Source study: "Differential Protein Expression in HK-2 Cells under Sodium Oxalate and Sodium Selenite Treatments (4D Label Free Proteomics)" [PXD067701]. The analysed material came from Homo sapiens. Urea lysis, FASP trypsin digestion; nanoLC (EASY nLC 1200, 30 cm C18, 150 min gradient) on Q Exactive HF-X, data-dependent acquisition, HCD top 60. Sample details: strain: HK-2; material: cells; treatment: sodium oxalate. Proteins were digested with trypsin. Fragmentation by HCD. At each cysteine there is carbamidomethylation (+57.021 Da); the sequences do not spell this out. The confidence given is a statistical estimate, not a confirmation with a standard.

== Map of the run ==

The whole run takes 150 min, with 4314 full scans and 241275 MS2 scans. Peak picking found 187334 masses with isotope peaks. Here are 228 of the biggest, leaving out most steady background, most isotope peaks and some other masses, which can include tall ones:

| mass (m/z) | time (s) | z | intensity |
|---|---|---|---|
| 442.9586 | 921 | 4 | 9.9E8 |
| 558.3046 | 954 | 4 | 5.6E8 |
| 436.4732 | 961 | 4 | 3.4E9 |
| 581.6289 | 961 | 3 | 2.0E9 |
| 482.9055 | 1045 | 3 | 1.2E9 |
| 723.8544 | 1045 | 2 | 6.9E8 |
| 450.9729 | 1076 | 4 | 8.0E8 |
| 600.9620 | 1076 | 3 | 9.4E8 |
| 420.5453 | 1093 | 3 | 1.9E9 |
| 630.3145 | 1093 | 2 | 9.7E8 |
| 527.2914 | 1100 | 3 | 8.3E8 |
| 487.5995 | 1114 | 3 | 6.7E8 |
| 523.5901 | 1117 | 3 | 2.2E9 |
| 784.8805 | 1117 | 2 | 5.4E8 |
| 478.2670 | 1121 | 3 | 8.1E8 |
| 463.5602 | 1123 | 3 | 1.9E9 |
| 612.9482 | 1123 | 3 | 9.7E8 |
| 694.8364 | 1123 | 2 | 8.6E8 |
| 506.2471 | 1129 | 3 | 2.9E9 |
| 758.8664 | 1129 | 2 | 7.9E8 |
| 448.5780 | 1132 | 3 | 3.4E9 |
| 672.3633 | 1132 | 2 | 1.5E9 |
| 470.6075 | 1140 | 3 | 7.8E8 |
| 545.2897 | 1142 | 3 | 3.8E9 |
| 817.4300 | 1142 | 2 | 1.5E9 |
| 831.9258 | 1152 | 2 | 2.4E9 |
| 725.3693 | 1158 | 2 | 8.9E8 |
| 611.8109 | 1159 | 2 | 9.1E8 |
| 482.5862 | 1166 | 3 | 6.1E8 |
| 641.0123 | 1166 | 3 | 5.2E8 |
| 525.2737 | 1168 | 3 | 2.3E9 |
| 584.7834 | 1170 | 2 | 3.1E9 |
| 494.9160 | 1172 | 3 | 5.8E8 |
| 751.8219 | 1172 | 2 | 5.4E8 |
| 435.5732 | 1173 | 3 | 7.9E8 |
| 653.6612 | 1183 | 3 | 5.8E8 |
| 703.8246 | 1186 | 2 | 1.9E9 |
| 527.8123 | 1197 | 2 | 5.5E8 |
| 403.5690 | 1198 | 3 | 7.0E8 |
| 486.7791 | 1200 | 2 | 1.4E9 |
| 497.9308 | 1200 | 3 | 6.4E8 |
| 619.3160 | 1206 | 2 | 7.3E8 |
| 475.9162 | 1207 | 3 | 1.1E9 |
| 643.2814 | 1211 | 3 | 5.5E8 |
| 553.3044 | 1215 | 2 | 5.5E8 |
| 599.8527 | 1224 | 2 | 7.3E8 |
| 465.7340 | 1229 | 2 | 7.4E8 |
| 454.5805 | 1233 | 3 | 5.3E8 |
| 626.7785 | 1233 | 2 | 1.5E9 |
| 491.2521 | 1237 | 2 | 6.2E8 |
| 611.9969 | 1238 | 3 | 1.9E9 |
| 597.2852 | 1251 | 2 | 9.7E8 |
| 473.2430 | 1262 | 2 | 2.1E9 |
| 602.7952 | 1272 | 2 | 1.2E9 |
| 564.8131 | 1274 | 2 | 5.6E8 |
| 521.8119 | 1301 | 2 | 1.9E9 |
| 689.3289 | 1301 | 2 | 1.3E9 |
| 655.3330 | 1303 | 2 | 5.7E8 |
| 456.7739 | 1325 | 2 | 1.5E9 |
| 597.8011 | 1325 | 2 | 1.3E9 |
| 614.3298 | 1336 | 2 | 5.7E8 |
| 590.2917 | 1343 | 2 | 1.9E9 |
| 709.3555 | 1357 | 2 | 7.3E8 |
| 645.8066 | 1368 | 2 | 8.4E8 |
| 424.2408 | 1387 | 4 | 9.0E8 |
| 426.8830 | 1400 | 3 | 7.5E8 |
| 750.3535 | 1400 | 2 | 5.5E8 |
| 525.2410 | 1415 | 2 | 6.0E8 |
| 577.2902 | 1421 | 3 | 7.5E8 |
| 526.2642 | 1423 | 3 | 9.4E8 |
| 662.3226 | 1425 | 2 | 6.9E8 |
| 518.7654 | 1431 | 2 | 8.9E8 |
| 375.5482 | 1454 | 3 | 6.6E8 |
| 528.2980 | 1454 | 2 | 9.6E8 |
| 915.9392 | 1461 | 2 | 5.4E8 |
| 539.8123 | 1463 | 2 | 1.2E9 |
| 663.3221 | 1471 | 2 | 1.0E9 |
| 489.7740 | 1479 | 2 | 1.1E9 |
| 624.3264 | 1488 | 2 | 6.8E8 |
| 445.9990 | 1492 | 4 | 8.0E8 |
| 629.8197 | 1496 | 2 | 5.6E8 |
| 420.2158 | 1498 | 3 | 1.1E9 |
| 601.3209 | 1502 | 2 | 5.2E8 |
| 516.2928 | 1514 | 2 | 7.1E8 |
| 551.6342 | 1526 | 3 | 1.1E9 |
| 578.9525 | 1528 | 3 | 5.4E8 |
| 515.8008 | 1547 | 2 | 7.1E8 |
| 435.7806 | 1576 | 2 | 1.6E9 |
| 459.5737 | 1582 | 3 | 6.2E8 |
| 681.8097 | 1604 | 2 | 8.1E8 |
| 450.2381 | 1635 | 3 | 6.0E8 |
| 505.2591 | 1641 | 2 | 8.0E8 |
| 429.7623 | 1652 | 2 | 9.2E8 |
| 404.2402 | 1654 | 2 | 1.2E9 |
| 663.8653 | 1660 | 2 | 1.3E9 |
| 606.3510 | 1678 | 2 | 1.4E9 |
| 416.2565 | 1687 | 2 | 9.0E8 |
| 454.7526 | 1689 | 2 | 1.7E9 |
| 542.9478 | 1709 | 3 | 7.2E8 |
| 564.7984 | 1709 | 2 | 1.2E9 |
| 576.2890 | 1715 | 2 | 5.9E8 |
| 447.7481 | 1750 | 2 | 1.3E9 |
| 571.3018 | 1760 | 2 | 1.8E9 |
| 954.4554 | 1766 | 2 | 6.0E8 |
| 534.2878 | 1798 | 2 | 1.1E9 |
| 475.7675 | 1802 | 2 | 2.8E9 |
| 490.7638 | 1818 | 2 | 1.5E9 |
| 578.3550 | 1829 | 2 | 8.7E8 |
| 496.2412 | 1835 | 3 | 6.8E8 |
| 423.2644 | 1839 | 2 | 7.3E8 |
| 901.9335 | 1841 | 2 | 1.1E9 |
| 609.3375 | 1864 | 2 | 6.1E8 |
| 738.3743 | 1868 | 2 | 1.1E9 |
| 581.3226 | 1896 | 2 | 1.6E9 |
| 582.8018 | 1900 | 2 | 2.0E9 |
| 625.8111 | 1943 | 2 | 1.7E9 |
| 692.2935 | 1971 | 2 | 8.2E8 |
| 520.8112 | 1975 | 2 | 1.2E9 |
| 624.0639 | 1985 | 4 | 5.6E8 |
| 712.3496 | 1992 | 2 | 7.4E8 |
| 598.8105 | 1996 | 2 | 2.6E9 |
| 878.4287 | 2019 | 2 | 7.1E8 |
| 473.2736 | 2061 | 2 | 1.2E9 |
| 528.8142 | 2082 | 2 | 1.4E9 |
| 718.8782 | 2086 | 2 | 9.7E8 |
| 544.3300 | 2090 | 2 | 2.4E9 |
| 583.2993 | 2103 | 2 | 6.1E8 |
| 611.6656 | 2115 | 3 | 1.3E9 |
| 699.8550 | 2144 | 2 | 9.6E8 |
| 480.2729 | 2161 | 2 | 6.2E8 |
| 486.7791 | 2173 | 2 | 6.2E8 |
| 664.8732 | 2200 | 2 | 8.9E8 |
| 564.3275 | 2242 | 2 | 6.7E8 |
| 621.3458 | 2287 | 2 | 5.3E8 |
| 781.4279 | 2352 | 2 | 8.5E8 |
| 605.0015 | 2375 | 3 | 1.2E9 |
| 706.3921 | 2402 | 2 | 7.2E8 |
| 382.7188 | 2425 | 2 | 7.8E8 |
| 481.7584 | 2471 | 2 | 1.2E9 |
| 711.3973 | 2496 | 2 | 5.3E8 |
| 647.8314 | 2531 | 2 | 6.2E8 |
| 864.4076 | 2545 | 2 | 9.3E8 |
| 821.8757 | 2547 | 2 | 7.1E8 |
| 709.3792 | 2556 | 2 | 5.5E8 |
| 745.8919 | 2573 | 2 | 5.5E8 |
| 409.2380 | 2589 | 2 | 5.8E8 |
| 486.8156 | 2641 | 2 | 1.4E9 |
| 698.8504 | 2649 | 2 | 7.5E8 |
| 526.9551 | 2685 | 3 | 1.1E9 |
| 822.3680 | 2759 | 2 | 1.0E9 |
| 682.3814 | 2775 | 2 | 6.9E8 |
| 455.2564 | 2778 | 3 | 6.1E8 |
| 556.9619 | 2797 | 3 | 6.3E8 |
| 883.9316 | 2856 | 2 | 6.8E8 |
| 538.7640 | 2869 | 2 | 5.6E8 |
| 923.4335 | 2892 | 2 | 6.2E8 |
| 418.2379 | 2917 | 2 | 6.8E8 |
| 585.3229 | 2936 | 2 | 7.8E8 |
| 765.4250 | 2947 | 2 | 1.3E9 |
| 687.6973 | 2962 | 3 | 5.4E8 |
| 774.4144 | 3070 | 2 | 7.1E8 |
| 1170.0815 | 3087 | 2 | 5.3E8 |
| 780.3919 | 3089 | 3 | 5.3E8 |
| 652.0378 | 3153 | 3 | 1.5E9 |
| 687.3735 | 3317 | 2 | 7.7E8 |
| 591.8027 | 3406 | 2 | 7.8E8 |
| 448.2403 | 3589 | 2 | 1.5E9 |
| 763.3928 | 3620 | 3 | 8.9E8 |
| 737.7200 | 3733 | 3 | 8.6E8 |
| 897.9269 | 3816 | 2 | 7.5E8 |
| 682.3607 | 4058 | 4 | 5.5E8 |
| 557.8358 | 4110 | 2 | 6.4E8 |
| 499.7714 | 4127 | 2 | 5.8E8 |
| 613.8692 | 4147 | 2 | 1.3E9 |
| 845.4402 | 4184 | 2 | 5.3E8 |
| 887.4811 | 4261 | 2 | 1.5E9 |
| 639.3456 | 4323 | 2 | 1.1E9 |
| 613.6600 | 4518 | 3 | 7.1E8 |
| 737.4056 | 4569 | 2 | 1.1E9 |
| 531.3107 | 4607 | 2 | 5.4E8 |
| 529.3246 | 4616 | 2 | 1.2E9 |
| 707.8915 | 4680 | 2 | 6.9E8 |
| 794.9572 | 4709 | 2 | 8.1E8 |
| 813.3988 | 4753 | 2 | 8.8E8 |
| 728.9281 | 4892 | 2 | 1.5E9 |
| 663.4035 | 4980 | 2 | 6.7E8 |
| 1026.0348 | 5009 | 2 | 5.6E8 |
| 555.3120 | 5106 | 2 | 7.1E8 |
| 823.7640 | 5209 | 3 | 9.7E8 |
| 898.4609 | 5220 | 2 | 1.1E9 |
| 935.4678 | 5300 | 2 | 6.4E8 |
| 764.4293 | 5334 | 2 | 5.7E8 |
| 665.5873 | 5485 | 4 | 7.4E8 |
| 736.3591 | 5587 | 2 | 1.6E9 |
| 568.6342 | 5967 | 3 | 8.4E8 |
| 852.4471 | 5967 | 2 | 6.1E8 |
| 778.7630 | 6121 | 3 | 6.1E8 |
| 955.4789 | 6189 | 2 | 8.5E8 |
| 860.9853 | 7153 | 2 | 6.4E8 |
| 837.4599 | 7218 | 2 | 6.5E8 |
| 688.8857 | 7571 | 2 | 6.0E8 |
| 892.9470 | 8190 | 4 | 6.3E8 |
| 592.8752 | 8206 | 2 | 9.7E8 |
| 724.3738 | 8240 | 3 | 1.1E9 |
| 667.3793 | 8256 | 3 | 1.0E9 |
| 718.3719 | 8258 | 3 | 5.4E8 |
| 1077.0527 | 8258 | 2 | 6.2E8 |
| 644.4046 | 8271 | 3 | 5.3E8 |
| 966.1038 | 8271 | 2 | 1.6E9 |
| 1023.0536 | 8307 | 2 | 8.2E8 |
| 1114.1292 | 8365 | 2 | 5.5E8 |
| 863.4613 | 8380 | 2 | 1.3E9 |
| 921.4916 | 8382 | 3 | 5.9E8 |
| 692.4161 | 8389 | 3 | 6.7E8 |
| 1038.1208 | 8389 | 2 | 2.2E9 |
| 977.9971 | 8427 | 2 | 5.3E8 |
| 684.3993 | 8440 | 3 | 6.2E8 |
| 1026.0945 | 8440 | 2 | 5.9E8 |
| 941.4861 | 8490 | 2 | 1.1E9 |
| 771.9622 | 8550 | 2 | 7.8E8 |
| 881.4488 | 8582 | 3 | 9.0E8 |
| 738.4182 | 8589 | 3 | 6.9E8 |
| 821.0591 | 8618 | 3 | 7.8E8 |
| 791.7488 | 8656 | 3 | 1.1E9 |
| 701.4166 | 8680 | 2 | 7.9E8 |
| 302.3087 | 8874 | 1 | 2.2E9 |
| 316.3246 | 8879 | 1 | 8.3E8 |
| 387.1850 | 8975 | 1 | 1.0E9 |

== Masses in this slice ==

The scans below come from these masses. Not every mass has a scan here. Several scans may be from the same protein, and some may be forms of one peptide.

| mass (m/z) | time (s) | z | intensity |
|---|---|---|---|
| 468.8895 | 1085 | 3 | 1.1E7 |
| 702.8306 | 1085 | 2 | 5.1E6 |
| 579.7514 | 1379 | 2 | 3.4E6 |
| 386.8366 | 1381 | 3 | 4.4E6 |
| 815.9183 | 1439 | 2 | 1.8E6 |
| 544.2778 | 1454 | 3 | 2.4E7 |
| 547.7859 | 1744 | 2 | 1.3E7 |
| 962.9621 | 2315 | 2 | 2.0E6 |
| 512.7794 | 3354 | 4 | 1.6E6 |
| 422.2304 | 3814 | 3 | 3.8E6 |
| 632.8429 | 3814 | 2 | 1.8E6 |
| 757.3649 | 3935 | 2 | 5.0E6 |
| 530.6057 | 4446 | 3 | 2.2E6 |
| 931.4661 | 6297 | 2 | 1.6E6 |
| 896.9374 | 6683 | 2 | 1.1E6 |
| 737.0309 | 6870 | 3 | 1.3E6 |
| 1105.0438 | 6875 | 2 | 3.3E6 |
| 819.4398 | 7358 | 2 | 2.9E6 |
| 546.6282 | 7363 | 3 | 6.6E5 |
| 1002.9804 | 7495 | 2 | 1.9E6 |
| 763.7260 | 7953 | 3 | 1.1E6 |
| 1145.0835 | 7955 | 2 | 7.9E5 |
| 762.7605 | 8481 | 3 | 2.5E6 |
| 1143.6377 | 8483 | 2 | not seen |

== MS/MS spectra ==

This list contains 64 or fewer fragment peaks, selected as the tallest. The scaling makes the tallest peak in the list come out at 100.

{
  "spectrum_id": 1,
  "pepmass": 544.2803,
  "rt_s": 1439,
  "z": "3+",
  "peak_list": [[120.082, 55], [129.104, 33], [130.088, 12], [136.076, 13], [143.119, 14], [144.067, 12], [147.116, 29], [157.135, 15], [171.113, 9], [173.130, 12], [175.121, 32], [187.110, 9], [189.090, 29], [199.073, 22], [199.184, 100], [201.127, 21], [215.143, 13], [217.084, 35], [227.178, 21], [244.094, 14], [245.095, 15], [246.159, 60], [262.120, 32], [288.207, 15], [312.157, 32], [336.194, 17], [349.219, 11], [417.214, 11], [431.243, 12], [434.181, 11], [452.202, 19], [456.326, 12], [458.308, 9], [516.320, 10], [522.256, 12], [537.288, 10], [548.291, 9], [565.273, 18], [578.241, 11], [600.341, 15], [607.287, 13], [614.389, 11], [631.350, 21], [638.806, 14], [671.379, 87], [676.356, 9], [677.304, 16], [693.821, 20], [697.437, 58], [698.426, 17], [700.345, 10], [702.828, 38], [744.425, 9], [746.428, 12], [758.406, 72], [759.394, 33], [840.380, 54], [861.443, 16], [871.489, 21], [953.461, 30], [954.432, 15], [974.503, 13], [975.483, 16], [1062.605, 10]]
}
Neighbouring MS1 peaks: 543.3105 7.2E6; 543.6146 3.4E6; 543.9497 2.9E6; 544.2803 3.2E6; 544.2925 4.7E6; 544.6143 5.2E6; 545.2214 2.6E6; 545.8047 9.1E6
Peak annotations: 175.12: y1 +R, 246.16: y2 +A, 578.24: y5 +CGD, 677.30: y6 +V, 840.38: y7 +Y, 953.46: y8 +I, 702.83: y13^2, 227.18: b2 +LI, 693.82: y13-H2O^2, 199.18: a2, 244.09: internal-EGG, 136.08: imm Y
Peptide call: LIEGGAHIYVCGDAR
Chance of being right: 99%
Protein: NADPH--cytochrome P450 reductase (POR, P16435)

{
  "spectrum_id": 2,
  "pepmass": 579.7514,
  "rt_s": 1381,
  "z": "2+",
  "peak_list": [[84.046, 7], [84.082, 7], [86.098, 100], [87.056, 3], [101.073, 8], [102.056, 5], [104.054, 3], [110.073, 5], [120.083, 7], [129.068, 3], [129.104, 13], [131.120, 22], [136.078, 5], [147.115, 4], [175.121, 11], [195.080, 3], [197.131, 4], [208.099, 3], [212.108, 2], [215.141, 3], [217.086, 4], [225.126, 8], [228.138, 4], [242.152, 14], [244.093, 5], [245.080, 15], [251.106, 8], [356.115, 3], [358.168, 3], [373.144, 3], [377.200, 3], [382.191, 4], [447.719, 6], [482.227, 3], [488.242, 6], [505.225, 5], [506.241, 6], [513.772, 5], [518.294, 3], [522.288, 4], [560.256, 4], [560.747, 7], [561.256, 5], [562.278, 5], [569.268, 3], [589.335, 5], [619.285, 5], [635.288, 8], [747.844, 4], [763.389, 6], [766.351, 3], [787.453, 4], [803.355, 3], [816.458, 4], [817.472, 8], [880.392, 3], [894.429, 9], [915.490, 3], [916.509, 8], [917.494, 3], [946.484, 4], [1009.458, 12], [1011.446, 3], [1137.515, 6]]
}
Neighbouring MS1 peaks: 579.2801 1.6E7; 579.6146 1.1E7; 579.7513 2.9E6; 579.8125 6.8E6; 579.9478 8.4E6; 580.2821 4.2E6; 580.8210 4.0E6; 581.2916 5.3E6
Peak annotations: 175.12: y1 +R, 482.23: y3 +CF, 619.29: y4 +H, 766.35: y5 +F, 880.39: y6 +N, 251.11: a2, 87.06: imm N, 110.07: imm H, 120.08: imm F, 136.08: imm Y
Peptide call: DYNFHCFR
Chance of being right: 80%
Protein: Ras-related GTP-binding protein C (RRAGC, Q9HB90) (or a close relative), if the peptide is right

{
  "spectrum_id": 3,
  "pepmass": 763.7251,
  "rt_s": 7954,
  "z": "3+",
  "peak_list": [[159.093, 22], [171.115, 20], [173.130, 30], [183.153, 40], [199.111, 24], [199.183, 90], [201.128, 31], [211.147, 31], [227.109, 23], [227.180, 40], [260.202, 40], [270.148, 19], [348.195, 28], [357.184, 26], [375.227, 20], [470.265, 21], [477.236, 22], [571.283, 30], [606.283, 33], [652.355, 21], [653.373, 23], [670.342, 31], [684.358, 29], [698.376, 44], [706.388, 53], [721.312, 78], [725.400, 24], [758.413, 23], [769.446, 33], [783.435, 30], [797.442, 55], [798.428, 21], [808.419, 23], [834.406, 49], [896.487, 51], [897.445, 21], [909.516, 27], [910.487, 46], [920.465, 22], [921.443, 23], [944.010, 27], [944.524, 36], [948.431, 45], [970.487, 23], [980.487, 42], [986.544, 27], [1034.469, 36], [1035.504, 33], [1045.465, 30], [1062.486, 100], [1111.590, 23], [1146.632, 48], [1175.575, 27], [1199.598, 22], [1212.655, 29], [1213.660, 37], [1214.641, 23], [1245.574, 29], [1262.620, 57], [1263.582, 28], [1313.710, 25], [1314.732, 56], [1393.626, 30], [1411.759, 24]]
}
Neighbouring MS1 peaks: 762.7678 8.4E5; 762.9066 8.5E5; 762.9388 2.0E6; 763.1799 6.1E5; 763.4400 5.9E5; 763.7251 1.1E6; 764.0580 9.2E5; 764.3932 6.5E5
Peak annotations: 348.20: y3 +SNK, 477.24: y4 +E, 606.28: y5 +E, 721.31: y6 +D, 834.41: y7 +L, 948.43: y8 +N, 1062.49: y9 +N, 1175.58: y10 +L, 1262.62: y11 +S, 1393.63: y12 +M, 227.18: b2 +IL, 470.27: b5 +GAD, 698.38: b7 +LD, 797.44: b8 +V, 1045.47: y9-NH3, 1245.57: y11-NH3, 199.18: a2, 357.18: internal-LGAD
Peptide call: ILGADLDVVMSLNNLDEESNK
Chance of being right: 99%
Protein: NADPH--cytochrome P450 reductase (POR, P16435)

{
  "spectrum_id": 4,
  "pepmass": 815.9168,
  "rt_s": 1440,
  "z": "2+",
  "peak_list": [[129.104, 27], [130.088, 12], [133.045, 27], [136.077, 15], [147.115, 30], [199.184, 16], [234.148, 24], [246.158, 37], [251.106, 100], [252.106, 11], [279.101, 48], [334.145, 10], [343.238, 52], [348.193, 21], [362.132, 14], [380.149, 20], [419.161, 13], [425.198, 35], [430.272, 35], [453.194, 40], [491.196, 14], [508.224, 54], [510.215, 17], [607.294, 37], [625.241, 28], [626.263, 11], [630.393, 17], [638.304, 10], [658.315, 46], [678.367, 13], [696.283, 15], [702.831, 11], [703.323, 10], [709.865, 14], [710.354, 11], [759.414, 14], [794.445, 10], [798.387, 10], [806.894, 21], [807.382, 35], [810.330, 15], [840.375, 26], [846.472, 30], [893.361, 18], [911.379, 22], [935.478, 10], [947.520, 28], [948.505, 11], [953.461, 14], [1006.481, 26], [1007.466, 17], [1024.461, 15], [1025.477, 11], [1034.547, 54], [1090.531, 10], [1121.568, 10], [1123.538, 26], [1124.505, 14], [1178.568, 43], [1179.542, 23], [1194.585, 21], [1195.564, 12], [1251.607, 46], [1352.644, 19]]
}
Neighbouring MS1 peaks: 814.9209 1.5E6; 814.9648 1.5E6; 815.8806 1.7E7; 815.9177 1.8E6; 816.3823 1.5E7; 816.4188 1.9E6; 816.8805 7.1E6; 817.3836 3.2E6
Same neutral mass as scan 1, in a different charge state and at about the same time. Shared peaks include scan 1's y2, y7, y8 and y13^2.
Peak annotations: 246.16: y2 +AR, 840.38: y7, 953.46: y8 +I, 1090.53: y9 +H, 638.30: y12^2 +GGA, 702.83: y13^2 +E, 678.37: b7, 199.18: a2, 806.89: precursor-H2O^2, 807.38: precursor-NH3^2, 133.05: imm C(cam), 136.08: imm Y
Peptide call: LIEGGAHIYVCGDAR
Chance of being right: 99%
Protein: NADPH--cytochrome P450 reductase (POR, P16435)
Likely co-fragmented peptide: DYTGCSTSESLSPVK (2+), giving 147.12: y1, 279.10: b2, 343.24: y3, 380.15: b3, 430.27: y4, 630.39: y6, 947.52: y9, 1034.55: y10, 1194.59: y11, 1251.61: y12, 1352.64: y13

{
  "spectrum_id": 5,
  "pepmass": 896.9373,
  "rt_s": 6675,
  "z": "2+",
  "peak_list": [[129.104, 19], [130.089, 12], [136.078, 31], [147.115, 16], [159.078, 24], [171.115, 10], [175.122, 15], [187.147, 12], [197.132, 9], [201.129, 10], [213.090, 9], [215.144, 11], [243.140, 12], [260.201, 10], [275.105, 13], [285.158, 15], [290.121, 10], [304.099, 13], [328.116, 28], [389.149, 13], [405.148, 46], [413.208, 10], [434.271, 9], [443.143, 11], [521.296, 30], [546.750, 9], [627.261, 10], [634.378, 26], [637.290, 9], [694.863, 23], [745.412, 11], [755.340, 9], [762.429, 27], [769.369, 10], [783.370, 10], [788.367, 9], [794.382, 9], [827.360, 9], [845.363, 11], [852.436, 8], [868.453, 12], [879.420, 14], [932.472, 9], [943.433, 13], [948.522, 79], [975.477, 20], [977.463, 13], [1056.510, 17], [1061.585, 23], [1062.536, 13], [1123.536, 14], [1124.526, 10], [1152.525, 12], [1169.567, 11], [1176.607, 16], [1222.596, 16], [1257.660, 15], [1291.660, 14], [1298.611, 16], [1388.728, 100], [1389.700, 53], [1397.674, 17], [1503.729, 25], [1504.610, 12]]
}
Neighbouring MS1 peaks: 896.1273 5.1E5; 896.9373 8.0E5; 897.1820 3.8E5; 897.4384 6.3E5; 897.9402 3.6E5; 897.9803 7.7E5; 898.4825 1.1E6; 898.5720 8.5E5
Peak annotations: 147.12: y1 +K, 260.20: y2 +L, 434.27: y4 +SS, 521.30: y5 +S, 634.38: y6 +L, 762.43: y7 +Q, 948.52: y8 +W, 1061.59: y9 +I, 1176.61: y10 +D, 1291.66: y11 +D, 1388.73: y12 +P, 694.86: y12^2, 1503.73: y13 +D, 159.08: b2 +TG, 290.12: b3 +M, 405.15: b4 +D, 129.10: y1-H2O, 130.09: y1-NH3, 745.41: y7-NH3, 213.09: internal-DP, 304.10: internal-GMD, 328.12: internal-DPD, 443.14: internal-DPDD, 755.34: internal-PDDIWQ
Peptide call: TGMDPDDIWQLSSSLK
Chance of being right: 99%
Protein: Signal peptidase complex subunit 2 (SPCS2, Q15005)

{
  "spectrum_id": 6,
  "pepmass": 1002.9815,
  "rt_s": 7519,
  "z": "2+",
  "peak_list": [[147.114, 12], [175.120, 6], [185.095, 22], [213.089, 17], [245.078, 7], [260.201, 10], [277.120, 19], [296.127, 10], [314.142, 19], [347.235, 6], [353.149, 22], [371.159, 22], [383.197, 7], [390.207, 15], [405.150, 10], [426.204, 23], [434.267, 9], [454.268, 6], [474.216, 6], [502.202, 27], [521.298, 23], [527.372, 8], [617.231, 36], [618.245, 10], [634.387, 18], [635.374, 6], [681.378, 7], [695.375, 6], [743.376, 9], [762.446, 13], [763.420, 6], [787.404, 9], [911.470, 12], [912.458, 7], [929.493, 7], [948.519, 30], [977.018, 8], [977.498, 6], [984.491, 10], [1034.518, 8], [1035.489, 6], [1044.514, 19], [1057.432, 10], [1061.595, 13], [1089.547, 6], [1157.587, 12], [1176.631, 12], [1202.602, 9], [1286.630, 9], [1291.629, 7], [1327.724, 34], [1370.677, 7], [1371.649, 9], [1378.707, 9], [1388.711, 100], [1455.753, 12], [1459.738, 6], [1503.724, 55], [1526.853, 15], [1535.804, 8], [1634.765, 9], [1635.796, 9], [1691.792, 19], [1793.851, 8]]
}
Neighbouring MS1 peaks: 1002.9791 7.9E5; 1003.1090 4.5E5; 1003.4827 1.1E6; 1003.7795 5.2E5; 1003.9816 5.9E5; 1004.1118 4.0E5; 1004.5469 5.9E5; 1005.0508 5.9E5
Against scan 5, the neutral mass is about 212.09 Da heavier. The peaks in common include scan 5's y5, y6, y7, y8, y9, y10, y12 and y13. Shifted by that mass: scan 5's b2 to 371.16 (b4 here), b3 to 502.20 (b5 here), b4 to 617.23 (b6 here).
Peak annotations: 147.11: y1 +K, 260.20: y2 +L, 347.24: y3 +S, 434.27: y4 +S, 521.30: y5 +S, 634.39: y6 +L, 762.45: y7 +Q, 948.52: y8 +W, 1061.60: y9 +I, 1176.63: y10 +D, 1291.63: y11 +D, 1388.71: y12 +P, 1503.72: y13 +D, 1634.77: y14 +M, 1691.79: y15 +G, 213.09: b2 +DP, 314.14: b3 +T, 371.16: b4 +G, 502.20: b5 +M, 617.23: b6 +D, 1057.43: b10, 1370.68: y12-H2O, 743.38: y13-H2O^2, 296.13: b3-H2O, 353.15: b4-H2O, 185.10: a2, 405.15: internal-TGMD
Peptide call: DPTGMDPDDIWQLSSSLK
Chance of being right: 99%
Protein: Signal peptidase complex subunit 2 (SPCS2, Q15005)

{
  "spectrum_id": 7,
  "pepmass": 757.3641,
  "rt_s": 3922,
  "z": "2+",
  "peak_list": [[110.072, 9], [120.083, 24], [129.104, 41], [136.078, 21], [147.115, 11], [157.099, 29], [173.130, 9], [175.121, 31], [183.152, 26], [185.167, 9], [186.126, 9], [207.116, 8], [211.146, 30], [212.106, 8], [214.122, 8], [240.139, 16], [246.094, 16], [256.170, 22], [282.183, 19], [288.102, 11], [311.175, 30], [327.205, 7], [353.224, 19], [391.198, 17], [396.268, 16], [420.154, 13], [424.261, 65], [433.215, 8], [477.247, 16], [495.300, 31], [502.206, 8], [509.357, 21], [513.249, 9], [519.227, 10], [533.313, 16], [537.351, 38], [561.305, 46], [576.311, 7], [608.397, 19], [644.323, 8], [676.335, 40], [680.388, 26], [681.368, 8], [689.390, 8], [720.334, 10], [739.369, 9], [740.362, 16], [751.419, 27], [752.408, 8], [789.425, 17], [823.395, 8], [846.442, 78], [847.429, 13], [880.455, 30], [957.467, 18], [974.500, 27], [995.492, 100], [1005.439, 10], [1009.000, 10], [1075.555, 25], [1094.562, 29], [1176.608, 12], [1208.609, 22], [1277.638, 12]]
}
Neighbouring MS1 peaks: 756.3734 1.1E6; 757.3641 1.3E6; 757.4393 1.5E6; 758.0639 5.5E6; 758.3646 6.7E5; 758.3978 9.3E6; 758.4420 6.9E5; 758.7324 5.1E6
Peak annotations: 175.12: y1 +R, 533.31: y5, 680.39: y6 +F, 751.42: y7 +A, 880.46: y8 +E, 995.49: y9 +D, 1094.56: y10 +V, 1208.61: y11 +N, 420.15: b4, 519.23: b5 +V, 288.10: b3-H2O, 502.21: b5-NH3, 120.08: imm F
Peptide call: SSMNVDEAFSSLAR
Chance of being right: 99%
Protein: Ras-related protein Rab-13 (RAB13, P51153)

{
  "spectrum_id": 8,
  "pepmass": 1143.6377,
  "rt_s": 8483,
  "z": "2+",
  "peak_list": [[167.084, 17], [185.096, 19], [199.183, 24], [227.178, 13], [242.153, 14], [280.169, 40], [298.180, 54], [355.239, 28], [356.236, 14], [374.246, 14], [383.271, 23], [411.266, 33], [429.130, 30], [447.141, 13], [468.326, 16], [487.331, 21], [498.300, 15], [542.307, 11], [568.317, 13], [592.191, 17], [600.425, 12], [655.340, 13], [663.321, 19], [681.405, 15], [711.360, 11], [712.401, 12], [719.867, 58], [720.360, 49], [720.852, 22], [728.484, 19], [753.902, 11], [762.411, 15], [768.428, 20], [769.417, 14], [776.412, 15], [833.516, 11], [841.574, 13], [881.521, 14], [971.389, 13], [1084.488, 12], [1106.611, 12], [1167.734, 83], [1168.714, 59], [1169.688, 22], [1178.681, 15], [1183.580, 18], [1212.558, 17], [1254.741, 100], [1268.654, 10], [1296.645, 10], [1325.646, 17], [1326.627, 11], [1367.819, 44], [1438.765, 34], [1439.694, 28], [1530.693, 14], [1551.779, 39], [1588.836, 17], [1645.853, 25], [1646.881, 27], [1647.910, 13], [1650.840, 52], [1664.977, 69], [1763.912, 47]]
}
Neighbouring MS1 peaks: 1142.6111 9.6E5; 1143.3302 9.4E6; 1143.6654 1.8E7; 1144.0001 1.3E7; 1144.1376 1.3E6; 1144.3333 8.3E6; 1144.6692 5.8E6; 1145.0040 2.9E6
Peak annotations: 1106.61: y9, 298.18: b3 +TPV, 411.27: b4 +I, 542.31: b5 +M, 280.17: b3-H2O, 383.27: a4
Peptide call: TPVIMVGPGTGVAPFIGFIQER
Chance of being right: 65%
Protein: NADPH--cytochrome P450 reductase (POR, P16435), if the peptide is right

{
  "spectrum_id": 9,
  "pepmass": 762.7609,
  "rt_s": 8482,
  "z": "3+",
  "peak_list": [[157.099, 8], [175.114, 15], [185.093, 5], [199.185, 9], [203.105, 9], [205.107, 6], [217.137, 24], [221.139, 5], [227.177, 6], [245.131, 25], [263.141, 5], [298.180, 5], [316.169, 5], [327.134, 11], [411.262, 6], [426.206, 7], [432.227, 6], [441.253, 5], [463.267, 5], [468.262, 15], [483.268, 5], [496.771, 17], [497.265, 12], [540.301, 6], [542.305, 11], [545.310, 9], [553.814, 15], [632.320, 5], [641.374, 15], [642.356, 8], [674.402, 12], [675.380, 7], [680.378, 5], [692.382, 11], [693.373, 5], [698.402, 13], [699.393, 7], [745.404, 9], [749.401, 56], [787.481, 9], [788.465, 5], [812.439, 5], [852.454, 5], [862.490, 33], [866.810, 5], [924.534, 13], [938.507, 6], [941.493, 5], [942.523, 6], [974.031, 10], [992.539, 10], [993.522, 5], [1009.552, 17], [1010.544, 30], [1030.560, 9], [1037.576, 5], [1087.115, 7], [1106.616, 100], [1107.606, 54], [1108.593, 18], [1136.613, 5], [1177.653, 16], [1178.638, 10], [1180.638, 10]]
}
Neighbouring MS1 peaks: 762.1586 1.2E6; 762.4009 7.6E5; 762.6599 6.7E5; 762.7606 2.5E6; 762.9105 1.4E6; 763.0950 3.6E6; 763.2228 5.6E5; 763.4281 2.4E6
Peak annotations: 432.23: y3 +QER, 545.31: y4 +I, 692.38: y5 +F, 749.40: y6 +G, 862.49: y7 +I, 1009.55: y8 +F, 1106.62: y9 +P, 553.81: y9^2, 1177.65: y10 +A, 938.51: y18^2, 298.18: b3 +TPV, 411.26: b4 +I, 542.31: b5 +M, 641.37: b6 +V, 698.40: b7 +G, 1010.54: b11, 1180.64: b13 +VA, 496.77: y8-NH3^2, 680.38: b7-H2O, 992.54: b11-H2O, 157.10: internal-VG, 217.14: internal-PF-CO, 245.13: internal-PF, 316.17: internal-APF
Peptide call: TPVIMVGPGTGVAPFIGFIQER
Chance of being right: 99%
Protein: NADPH--cytochrome P450 reductase (POR, P16435)

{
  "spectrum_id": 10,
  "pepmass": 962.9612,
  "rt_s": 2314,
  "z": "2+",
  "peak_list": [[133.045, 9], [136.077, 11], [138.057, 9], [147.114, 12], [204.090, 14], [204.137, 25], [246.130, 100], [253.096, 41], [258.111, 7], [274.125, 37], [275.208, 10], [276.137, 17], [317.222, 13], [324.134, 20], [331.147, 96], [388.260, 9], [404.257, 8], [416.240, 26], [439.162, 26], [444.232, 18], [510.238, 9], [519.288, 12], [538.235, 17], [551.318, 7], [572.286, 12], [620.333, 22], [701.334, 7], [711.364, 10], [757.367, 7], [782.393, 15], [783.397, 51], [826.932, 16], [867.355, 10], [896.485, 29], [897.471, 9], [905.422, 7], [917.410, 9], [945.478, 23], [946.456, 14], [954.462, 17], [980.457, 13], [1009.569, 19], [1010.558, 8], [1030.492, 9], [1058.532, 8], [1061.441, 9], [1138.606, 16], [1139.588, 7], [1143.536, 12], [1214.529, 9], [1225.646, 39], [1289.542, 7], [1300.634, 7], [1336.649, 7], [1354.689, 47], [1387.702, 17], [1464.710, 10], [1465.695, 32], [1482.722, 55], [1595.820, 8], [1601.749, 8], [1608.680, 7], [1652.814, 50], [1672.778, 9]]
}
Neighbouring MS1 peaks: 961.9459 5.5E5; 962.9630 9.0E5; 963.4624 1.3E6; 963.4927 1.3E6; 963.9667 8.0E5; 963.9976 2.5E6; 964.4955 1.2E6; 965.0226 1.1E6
Peak annotations: 147.11: y1 +K, 204.14: y2 +G, 317.22: y3 +I, 388.26: y4 +A, 551.32: y5 +Y, 711.36: y6 +C, 782.39: y7 +A, 1058.53: y9 +LY, 1300.63: y11 +NQ, 1387.70: y12 +S, 1601.75: y14 +DV, 1672.78: y15 +A, 905.42: y16^2 +H, 253.10: b2 +DH, 324.13: b3 +A, 439.16: b4 +D, 538.24: b5 +V, 867.36: b8 +SNQ, 980.46: b9 +L, 1143.54: b10 +Y, 1214.53: b11 +A, 1608.68: b14 +CYA, 510.24: a5, 133.05: imm C(cam), 136.08: imm Y
Peptide call: DHADVSNQLYACYAIGK
Chance of being right: 99%
Protein: V-type proton ATPase subunit B, brain isoform (ATP6V1B2, P21281)

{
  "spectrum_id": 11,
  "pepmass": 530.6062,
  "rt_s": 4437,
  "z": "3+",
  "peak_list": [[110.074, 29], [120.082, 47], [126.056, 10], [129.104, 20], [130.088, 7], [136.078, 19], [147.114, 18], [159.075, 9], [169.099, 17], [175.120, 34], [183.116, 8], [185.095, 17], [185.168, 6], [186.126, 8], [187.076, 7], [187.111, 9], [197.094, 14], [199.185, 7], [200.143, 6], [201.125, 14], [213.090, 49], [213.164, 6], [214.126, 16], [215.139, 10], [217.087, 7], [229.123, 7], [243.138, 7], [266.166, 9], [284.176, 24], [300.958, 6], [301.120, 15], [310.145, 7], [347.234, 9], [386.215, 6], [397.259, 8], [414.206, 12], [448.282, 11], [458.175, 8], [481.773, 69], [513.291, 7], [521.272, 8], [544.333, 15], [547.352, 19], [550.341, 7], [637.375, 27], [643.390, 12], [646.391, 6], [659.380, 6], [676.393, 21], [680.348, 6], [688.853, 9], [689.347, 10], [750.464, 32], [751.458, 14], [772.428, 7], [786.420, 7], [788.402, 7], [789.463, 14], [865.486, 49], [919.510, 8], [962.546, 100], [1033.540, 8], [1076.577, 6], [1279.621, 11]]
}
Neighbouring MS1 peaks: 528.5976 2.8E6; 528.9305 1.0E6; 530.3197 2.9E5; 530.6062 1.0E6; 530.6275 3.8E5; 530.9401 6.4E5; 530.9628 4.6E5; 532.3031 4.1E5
Peak annotations: 147.11: y1 +K, 284.18: y2 +H, 397.26: y3 +I, 544.33: y4 +F, 643.39: y5 +V, 772.43: y6 +E, 919.51: y7 +F, 1033.54: y8 +N, 1279.62: y10 +DM, 688.85: y11^2 +P, 129.10: y1-H2O, 130.09: y1-NH3, 197.09: b2-NH3, 186.13: a2, 458.18: internal-NPDM, 110.07: imm H, 120.08: imm F
Peptide call: VNPDMNFEVFIHK
Chance of being right: 99%
Protein: Ras-related GTP-binding protein C (RRAGC, Q9HB90)

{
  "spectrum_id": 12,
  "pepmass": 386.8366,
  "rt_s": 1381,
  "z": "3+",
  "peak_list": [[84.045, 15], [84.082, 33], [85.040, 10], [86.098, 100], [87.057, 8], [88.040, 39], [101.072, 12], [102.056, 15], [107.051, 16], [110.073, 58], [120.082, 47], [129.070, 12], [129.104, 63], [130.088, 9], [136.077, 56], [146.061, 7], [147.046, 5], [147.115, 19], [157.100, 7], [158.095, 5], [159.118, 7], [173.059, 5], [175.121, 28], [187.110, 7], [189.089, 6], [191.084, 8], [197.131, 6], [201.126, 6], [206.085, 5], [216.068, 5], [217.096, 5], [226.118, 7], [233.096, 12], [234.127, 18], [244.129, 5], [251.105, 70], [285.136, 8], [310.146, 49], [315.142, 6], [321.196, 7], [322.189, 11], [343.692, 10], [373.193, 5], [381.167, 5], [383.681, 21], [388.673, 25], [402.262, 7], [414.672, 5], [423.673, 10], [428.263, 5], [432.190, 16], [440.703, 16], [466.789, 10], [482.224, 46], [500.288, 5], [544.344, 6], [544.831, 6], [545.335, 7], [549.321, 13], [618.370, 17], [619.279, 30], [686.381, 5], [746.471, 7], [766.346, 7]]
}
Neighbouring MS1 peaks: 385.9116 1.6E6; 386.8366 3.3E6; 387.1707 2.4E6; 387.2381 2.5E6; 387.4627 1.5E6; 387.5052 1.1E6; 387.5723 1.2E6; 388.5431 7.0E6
Peak annotations: 175.12: y1 +R, 322.19: y2 +F, 482.22: y3 +C, 619.28: y4 +H, 310.15: y4^2, 383.68: y5^2 +F, 440.70: y6^2 +N, 158.10: y1-NH3, 432.19: y6-NH3^2, 88.04: a1, 251.11: a2, 285.14: internal-FH, 87.06: imm N, 110.07: imm H, 120.08: imm F, 136.08: imm Y
Peptide call: DYNFHCFR
Chance of being right: 99%
Protein: Ras-related GTP-binding protein C (RRAGC, Q9HB90) (or a close relative)

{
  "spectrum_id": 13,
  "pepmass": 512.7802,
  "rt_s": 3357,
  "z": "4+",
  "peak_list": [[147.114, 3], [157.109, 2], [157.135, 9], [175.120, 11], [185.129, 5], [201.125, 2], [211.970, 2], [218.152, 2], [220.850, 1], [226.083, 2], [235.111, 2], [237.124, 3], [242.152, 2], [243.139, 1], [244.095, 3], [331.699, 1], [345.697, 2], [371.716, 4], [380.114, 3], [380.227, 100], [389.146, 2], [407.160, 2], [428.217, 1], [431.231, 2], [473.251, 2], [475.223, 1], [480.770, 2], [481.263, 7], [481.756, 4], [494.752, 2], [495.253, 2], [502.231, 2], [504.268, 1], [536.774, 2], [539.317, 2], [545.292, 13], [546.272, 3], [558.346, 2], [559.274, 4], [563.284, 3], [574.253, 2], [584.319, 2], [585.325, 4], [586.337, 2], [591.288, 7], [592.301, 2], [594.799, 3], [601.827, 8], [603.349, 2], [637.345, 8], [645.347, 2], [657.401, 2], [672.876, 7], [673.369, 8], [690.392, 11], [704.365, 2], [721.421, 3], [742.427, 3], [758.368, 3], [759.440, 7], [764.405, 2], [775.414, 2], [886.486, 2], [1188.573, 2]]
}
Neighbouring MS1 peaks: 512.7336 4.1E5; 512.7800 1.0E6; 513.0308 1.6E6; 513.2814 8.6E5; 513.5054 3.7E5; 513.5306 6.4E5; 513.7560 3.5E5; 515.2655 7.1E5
Peak annotations: 175.12: y1 +R, 331.70: y5^2, 759.44: y6 +P, 380.23: y6^2, 481.26: y8^2 +SD, 545.29: y9^2 +Q, 601.83: y10^2 +L, 637.35: y11^2 +A, 185.13: b2 +AL, 428.22: b4 +EN, 591.29: b5 +Y, 704.37: b6 +L, 775.41: b7 +A, 157.11: y1-H2O, 742.43: y6-NH3, 371.72: y6-NH3^2, 536.77: y9-NH3^2, 574.25: b5-NH3, 758.37: b7-NH3, 157.14: a2, 563.28: a5, 226.08: internal-EN-H2O, 242.15: internal-LQ, 244.10: internal-EN, 389.15: internal-ENY-H2O, 407.16: internal-ENY
Peptide call: ALENYLAALQSDPPRPHR
Chance of being right: 99%
Protein: Amyloid beta precursor like protein 2 (APLP2, Q06481)

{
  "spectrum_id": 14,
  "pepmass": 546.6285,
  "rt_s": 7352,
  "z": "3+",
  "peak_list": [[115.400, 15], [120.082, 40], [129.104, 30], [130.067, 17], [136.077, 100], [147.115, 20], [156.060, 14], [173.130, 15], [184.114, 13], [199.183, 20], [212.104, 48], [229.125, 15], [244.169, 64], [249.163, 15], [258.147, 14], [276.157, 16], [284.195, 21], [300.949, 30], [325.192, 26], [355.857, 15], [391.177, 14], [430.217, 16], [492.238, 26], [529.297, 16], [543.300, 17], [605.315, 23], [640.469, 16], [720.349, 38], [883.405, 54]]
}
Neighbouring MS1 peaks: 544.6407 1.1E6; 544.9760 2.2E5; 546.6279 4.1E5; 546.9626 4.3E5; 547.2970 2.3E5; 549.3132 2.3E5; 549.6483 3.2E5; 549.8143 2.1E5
Peak annotations: 147.12: y1 +K, 276.16: y2 +E, 391.18: y3 +D, 492.24: y4 +T, 605.32: y5 +I, 720.35: y6 +D, 883.41: y7 +Y, 430.22: b5, 543.30: b6 +I, 129.10: y1-H2O, 258.15: y2-H2O, 130.07: y2-NH3^2, 136.08: imm Y
Peptide call: GAMGIILVYDITDEK
Chance of being right: 99%
Protein: Ras-related protein Rab-13 (RAB13, P51153)

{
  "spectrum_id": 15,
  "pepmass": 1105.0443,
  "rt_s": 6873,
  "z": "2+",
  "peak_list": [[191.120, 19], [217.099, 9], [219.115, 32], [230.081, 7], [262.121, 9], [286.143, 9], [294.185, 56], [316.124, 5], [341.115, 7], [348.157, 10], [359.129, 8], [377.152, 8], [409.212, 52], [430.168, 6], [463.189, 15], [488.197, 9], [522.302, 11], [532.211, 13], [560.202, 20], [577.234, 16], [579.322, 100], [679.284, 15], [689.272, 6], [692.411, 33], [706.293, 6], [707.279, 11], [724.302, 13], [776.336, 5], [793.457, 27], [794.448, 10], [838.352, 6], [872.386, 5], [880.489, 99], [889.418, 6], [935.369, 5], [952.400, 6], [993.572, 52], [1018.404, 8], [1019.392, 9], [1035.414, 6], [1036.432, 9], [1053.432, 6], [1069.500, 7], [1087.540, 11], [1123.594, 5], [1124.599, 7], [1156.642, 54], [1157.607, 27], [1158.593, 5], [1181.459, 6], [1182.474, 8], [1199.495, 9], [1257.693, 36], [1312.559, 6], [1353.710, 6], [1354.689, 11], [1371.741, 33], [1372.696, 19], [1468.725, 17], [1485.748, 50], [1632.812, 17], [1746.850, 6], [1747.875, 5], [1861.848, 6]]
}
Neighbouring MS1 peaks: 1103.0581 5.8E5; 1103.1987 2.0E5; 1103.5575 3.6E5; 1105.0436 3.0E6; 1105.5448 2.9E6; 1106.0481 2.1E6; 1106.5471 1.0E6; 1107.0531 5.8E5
Peak annotations: 294.19: y2 +FK, 409.21: y3 +D, 522.30: y4 +I, 579.32: y5 +G, 692.41: y6 +I, 793.46: y7 +T, 880.49: y8 +S, 993.57: y9 +I, 1156.64: y10 +Y, 1257.69: y11 +T, 1371.74: y12 +N, 1485.75: y13 +N, 219.12: b2 +FA, 348.16: b3 +E, 463.19: b4 +D, 577.23: b5 +N, 724.30: b6 +F, 838.35: b7 +N, 952.40: b8 +N, 1053.43: b9 +T, 1353.71: y12-H2O, 1354.69: y12-NH3, 1468.73: y13-NH3, 560.20: b5-NH3, 706.29: b6-H2O, 707.28: b6-NH3, 935.37: b8-NH3, 1035.41: b9-H2O, 1036.43: b9-NH3, 1199.50: b10-NH3, 1312.56: b11-NH3, 191.12: a2, 230.08: internal-DN, 262.12: internal-NF, 286.14: internal-GID, 377.15: internal-DNF
Peptide call: FAEDNFNNTYISTIGIDFK
Chance of being right: 99%
Protein: Ras-related protein Rab-13 (RAB13, P51153)

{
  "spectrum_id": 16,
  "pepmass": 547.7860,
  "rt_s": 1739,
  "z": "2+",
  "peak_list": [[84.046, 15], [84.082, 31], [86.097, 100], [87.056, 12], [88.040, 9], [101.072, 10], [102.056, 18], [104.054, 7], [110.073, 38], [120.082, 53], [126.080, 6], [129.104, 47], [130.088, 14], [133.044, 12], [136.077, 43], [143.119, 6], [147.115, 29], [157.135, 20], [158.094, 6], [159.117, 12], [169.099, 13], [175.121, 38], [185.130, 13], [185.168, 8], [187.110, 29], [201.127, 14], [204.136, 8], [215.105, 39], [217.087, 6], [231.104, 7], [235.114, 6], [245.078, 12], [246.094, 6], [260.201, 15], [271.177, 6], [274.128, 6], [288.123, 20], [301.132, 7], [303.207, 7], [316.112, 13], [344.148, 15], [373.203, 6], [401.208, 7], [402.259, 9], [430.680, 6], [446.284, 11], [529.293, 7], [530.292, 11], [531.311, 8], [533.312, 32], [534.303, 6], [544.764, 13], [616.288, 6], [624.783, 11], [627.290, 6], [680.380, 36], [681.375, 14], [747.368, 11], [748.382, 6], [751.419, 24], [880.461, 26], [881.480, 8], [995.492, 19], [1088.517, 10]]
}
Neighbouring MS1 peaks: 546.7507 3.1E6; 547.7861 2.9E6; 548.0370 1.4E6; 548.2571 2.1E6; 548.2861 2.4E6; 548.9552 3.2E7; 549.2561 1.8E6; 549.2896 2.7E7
Compared with scan 7, this peptide measures about 419.16 Da lighter. Shared peaks include scan 7's y1, y5, y6, y7, y8 and y9.
Peak annotations: 175.12: y1 +R, 533.31: y5, 680.38: y6 +F, 751.42: y7 +A, 880.46: y8 +E, 995.49: y9 +D, 215.11: b2 +VD, 344.15: b3 +E, 158.09: y1-NH3, 187.11: a2, 84.05: imm E-H2O, 86.10: imm L/I, 88.04: imm D, 102.06: imm E, 120.08: imm F
Peptide call: VDEAFSSLAR
Chance of being right: 99%
Protein: Ras-related protein Rab-13 (RAB13, P51153)

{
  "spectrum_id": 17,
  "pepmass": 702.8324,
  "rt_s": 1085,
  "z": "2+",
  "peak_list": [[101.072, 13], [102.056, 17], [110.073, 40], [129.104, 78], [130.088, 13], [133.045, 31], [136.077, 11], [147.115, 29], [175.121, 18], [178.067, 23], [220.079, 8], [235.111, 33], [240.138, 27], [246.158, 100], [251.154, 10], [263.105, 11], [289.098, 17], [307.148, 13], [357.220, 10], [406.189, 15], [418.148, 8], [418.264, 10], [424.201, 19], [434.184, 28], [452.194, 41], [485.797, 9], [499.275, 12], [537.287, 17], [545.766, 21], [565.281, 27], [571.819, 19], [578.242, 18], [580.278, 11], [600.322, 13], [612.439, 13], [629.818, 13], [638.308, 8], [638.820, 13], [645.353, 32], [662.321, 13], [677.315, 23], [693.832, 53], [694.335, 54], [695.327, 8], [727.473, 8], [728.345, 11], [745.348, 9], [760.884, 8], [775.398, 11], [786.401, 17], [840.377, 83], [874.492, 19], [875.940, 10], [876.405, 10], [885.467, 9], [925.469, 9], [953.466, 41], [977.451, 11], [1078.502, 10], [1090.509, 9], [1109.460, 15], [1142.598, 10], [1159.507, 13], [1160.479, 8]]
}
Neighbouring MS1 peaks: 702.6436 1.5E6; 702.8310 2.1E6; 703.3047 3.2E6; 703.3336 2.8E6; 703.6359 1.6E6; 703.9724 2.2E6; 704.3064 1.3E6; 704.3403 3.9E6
Relative to scan 4, this peptide measures about 226.17 Da lighter. Shared peaks include that scan's y2, y7, y8 and y12^2. Moved by the same mass: scan 4's b7 to 452.19 (b5 here).
Peak annotations: 175.12: y1 +R, 246.16: y2 +A, 578.24: y5 +CGD, 677.32: y6 +V, 840.38: y7 +Y, 953.47: y8 +I, 545.77: y9^2 +H, 638.31: y12^2 +GGA, 452.19: b5, 565.28: b6 +I, 728.35: b7 +Y, 1159.51: b11, 434.18: b5-H2O, 102.06: a1, 424.20: a5, 537.29: a6, 110.07: imm H, 133.05: imm C(cam), 136.08: imm Y
Peptide call: EGGAHIYVCGDAR
Chance of being right: 99%
Protein: NADPH--cytochrome P450 reductase (POR, P16435)

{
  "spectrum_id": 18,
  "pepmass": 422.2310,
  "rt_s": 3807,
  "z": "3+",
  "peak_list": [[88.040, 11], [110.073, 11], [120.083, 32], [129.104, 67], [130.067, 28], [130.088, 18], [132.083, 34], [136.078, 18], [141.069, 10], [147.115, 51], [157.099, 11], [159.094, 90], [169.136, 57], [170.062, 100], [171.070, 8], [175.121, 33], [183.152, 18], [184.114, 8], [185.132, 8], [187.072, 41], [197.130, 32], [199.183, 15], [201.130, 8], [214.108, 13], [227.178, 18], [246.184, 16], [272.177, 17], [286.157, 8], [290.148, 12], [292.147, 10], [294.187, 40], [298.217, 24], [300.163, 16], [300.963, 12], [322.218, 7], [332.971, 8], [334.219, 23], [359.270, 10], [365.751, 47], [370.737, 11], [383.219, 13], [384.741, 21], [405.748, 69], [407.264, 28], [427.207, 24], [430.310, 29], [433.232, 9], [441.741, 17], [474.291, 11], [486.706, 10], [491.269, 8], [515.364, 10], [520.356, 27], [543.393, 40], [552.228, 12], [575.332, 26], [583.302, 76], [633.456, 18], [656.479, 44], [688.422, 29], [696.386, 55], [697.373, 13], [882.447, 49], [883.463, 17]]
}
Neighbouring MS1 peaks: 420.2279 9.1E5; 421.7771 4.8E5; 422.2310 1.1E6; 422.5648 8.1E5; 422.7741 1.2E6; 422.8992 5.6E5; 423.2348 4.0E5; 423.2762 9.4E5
Peak annotations: 175.12: y1 +R, 290.15: y2 +D, 427.21: y3 +H, 214.11: y3^2, 583.30: y5 +GV, 292.15: y5^2, 696.39: y6 +L, 882.45: y7 +W, 441.74: y7^2, 491.27: y8^2 +V, 383.22: b3 +WPV, 88.04: imm D, 110.07: imm H, 159.09: imm W
Peptide call: WPVWLGVHDR
Chance of being right: 99%
Protein: C-type lectin domain family 11 member A (CLEC11A, Q9Y240)

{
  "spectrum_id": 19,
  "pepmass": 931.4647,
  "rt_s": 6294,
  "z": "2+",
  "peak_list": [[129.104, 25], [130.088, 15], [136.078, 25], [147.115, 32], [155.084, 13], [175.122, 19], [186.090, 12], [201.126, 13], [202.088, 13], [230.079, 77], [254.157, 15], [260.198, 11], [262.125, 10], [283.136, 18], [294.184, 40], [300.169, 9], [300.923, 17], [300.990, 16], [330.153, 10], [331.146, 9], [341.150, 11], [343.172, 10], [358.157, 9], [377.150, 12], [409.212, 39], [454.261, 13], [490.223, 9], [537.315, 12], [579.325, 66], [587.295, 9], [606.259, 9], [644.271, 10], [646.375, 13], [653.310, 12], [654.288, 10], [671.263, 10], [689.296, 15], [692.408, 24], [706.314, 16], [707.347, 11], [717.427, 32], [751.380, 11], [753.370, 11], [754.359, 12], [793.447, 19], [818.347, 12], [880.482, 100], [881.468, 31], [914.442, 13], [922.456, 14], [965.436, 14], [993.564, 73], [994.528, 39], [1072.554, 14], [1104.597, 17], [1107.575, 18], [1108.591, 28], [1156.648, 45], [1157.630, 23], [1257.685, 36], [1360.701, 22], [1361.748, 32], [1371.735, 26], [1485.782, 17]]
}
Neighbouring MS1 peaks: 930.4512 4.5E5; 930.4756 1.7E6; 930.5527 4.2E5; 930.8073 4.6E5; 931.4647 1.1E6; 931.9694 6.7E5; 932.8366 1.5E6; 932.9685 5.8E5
Relative to scan 15, the neutral mass is about 347.16 Da lighter. The peaks in common include that scan's y5, y6, y7, y8, y9, y10, y11 and y12. Shifted by that mass: scan 15's b5 to 230.08 (b2 here), b6 to 377.15 (b3 here).
Peak annotations: 147.12: y1 +K, 294.18: y2 +F, 409.21: y3 +D, 579.33: y5 +GI, 692.41: y6 +I, 793.45: y7 +T, 880.48: y8 +S, 993.56: y9 +I, 1156.65: y10 +Y, 1257.69: y11 +T, 1371.74: y12 +N, 1485.78: y13 +N, 230.08: b2 +DN, 377.15: b3 +F, 129.10: y1-H2O, 130.09: y1-NH3, 202.09: a2, 922.46: precursor-H2O^2, 201.13: internal-IS, 136.08: imm Y
Peptide call: DNFNNTYISTIGIDFK
Chance of being right: 99%
Protein: Ras-related protein Rab-13 (RAB13, P51153)

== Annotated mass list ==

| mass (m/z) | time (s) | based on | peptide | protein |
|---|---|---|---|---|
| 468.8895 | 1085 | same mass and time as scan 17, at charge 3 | EGGAHIYVCGDAR | POR |
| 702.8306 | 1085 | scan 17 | EGGAHIYVCGDAR | POR |
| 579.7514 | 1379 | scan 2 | DYNFHCFR (uncertain) | RRAGC (or a close relative), if the peptide is right |
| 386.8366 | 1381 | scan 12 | DYNFHCFR | RRAGC (or a close relative) |
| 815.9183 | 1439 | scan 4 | LIEGGAHIYVCGDAR | POR |
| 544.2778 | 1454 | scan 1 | LIEGGAHIYVCGDAR | POR |
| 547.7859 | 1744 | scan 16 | VDEAFSSLAR | RAB13 |
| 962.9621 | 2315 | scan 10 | DHADVSNQLYACYAIGK | ATP6V1B2 |
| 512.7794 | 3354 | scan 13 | ALENYLAALQSDPPRPHR | APLP2 |
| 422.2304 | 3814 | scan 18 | WPVWLGVHDR | CLEC11A |
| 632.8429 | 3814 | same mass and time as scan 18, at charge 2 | WPVWLGVHDR | CLEC11A |
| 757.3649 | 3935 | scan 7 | SSMNVDEAFSSLAR | RAB13 |
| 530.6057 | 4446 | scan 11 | VNPDMNFEVFIHK | RRAGC |
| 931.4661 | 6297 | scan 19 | DNFNNTYISTIGIDFK | RAB13 |
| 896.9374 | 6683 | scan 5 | TGMDPDDIWQLSSSLK | SPCS2 |
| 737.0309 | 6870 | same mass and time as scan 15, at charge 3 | FAEDNFNNTYISTIGIDFK | RAB13 |
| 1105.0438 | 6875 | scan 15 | FAEDNFNNTYISTIGIDFK | RAB13 |
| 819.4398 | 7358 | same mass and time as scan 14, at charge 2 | GAMGIILVYDITDEK | RAB13 |
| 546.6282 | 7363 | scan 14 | GAMGIILVYDITDEK | RAB13 |
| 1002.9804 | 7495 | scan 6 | DPTGMDPDDIWQLSSSLK | SPCS2 |
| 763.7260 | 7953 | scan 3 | ILGADLDVVMSLNNLDEESNK | POR |
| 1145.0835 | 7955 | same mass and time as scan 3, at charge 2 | ILGADLDVVMSLNNLDEESNK | POR |
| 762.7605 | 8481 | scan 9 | TPVIMVGPGTGVAPFIGFIQER | POR |
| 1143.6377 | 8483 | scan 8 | TPVIMVGPGTGVAPFIGFIQER (uncertain) | POR, if the peptide is right |

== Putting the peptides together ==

- Scans 1, 3, 4, 9 and 17: 4 peptides of NADPH--cytochrome P450 reductase (POR, P16435). These scans cover residues 337-357, 526-547 and 619-633 of its 677 residues. Scan 8 may belong here too.
- Scans 5 and 6: 2 peptides of Signal peptidase complex subunit 2 (SPCS2, Q15005). These scans cover residues 147-164 of its 226 residues.
- Scans 7, 14, 15, 16 and 19: 5 peptides of Ras-related protein Rab-13 (RAB13, P51153). These scans cover residues 28-46, 80-94 and 154-167 of its 203 residues.
- Scans 11 and 12: 2 peptides of Ras-related GTP-binding protein C (RRAGC, Q9HB90). These scans cover residues 167-179 and 353-360 of its 399 residues. 1 of the peptides could also come from a close relative. Scan 2 may belong here too.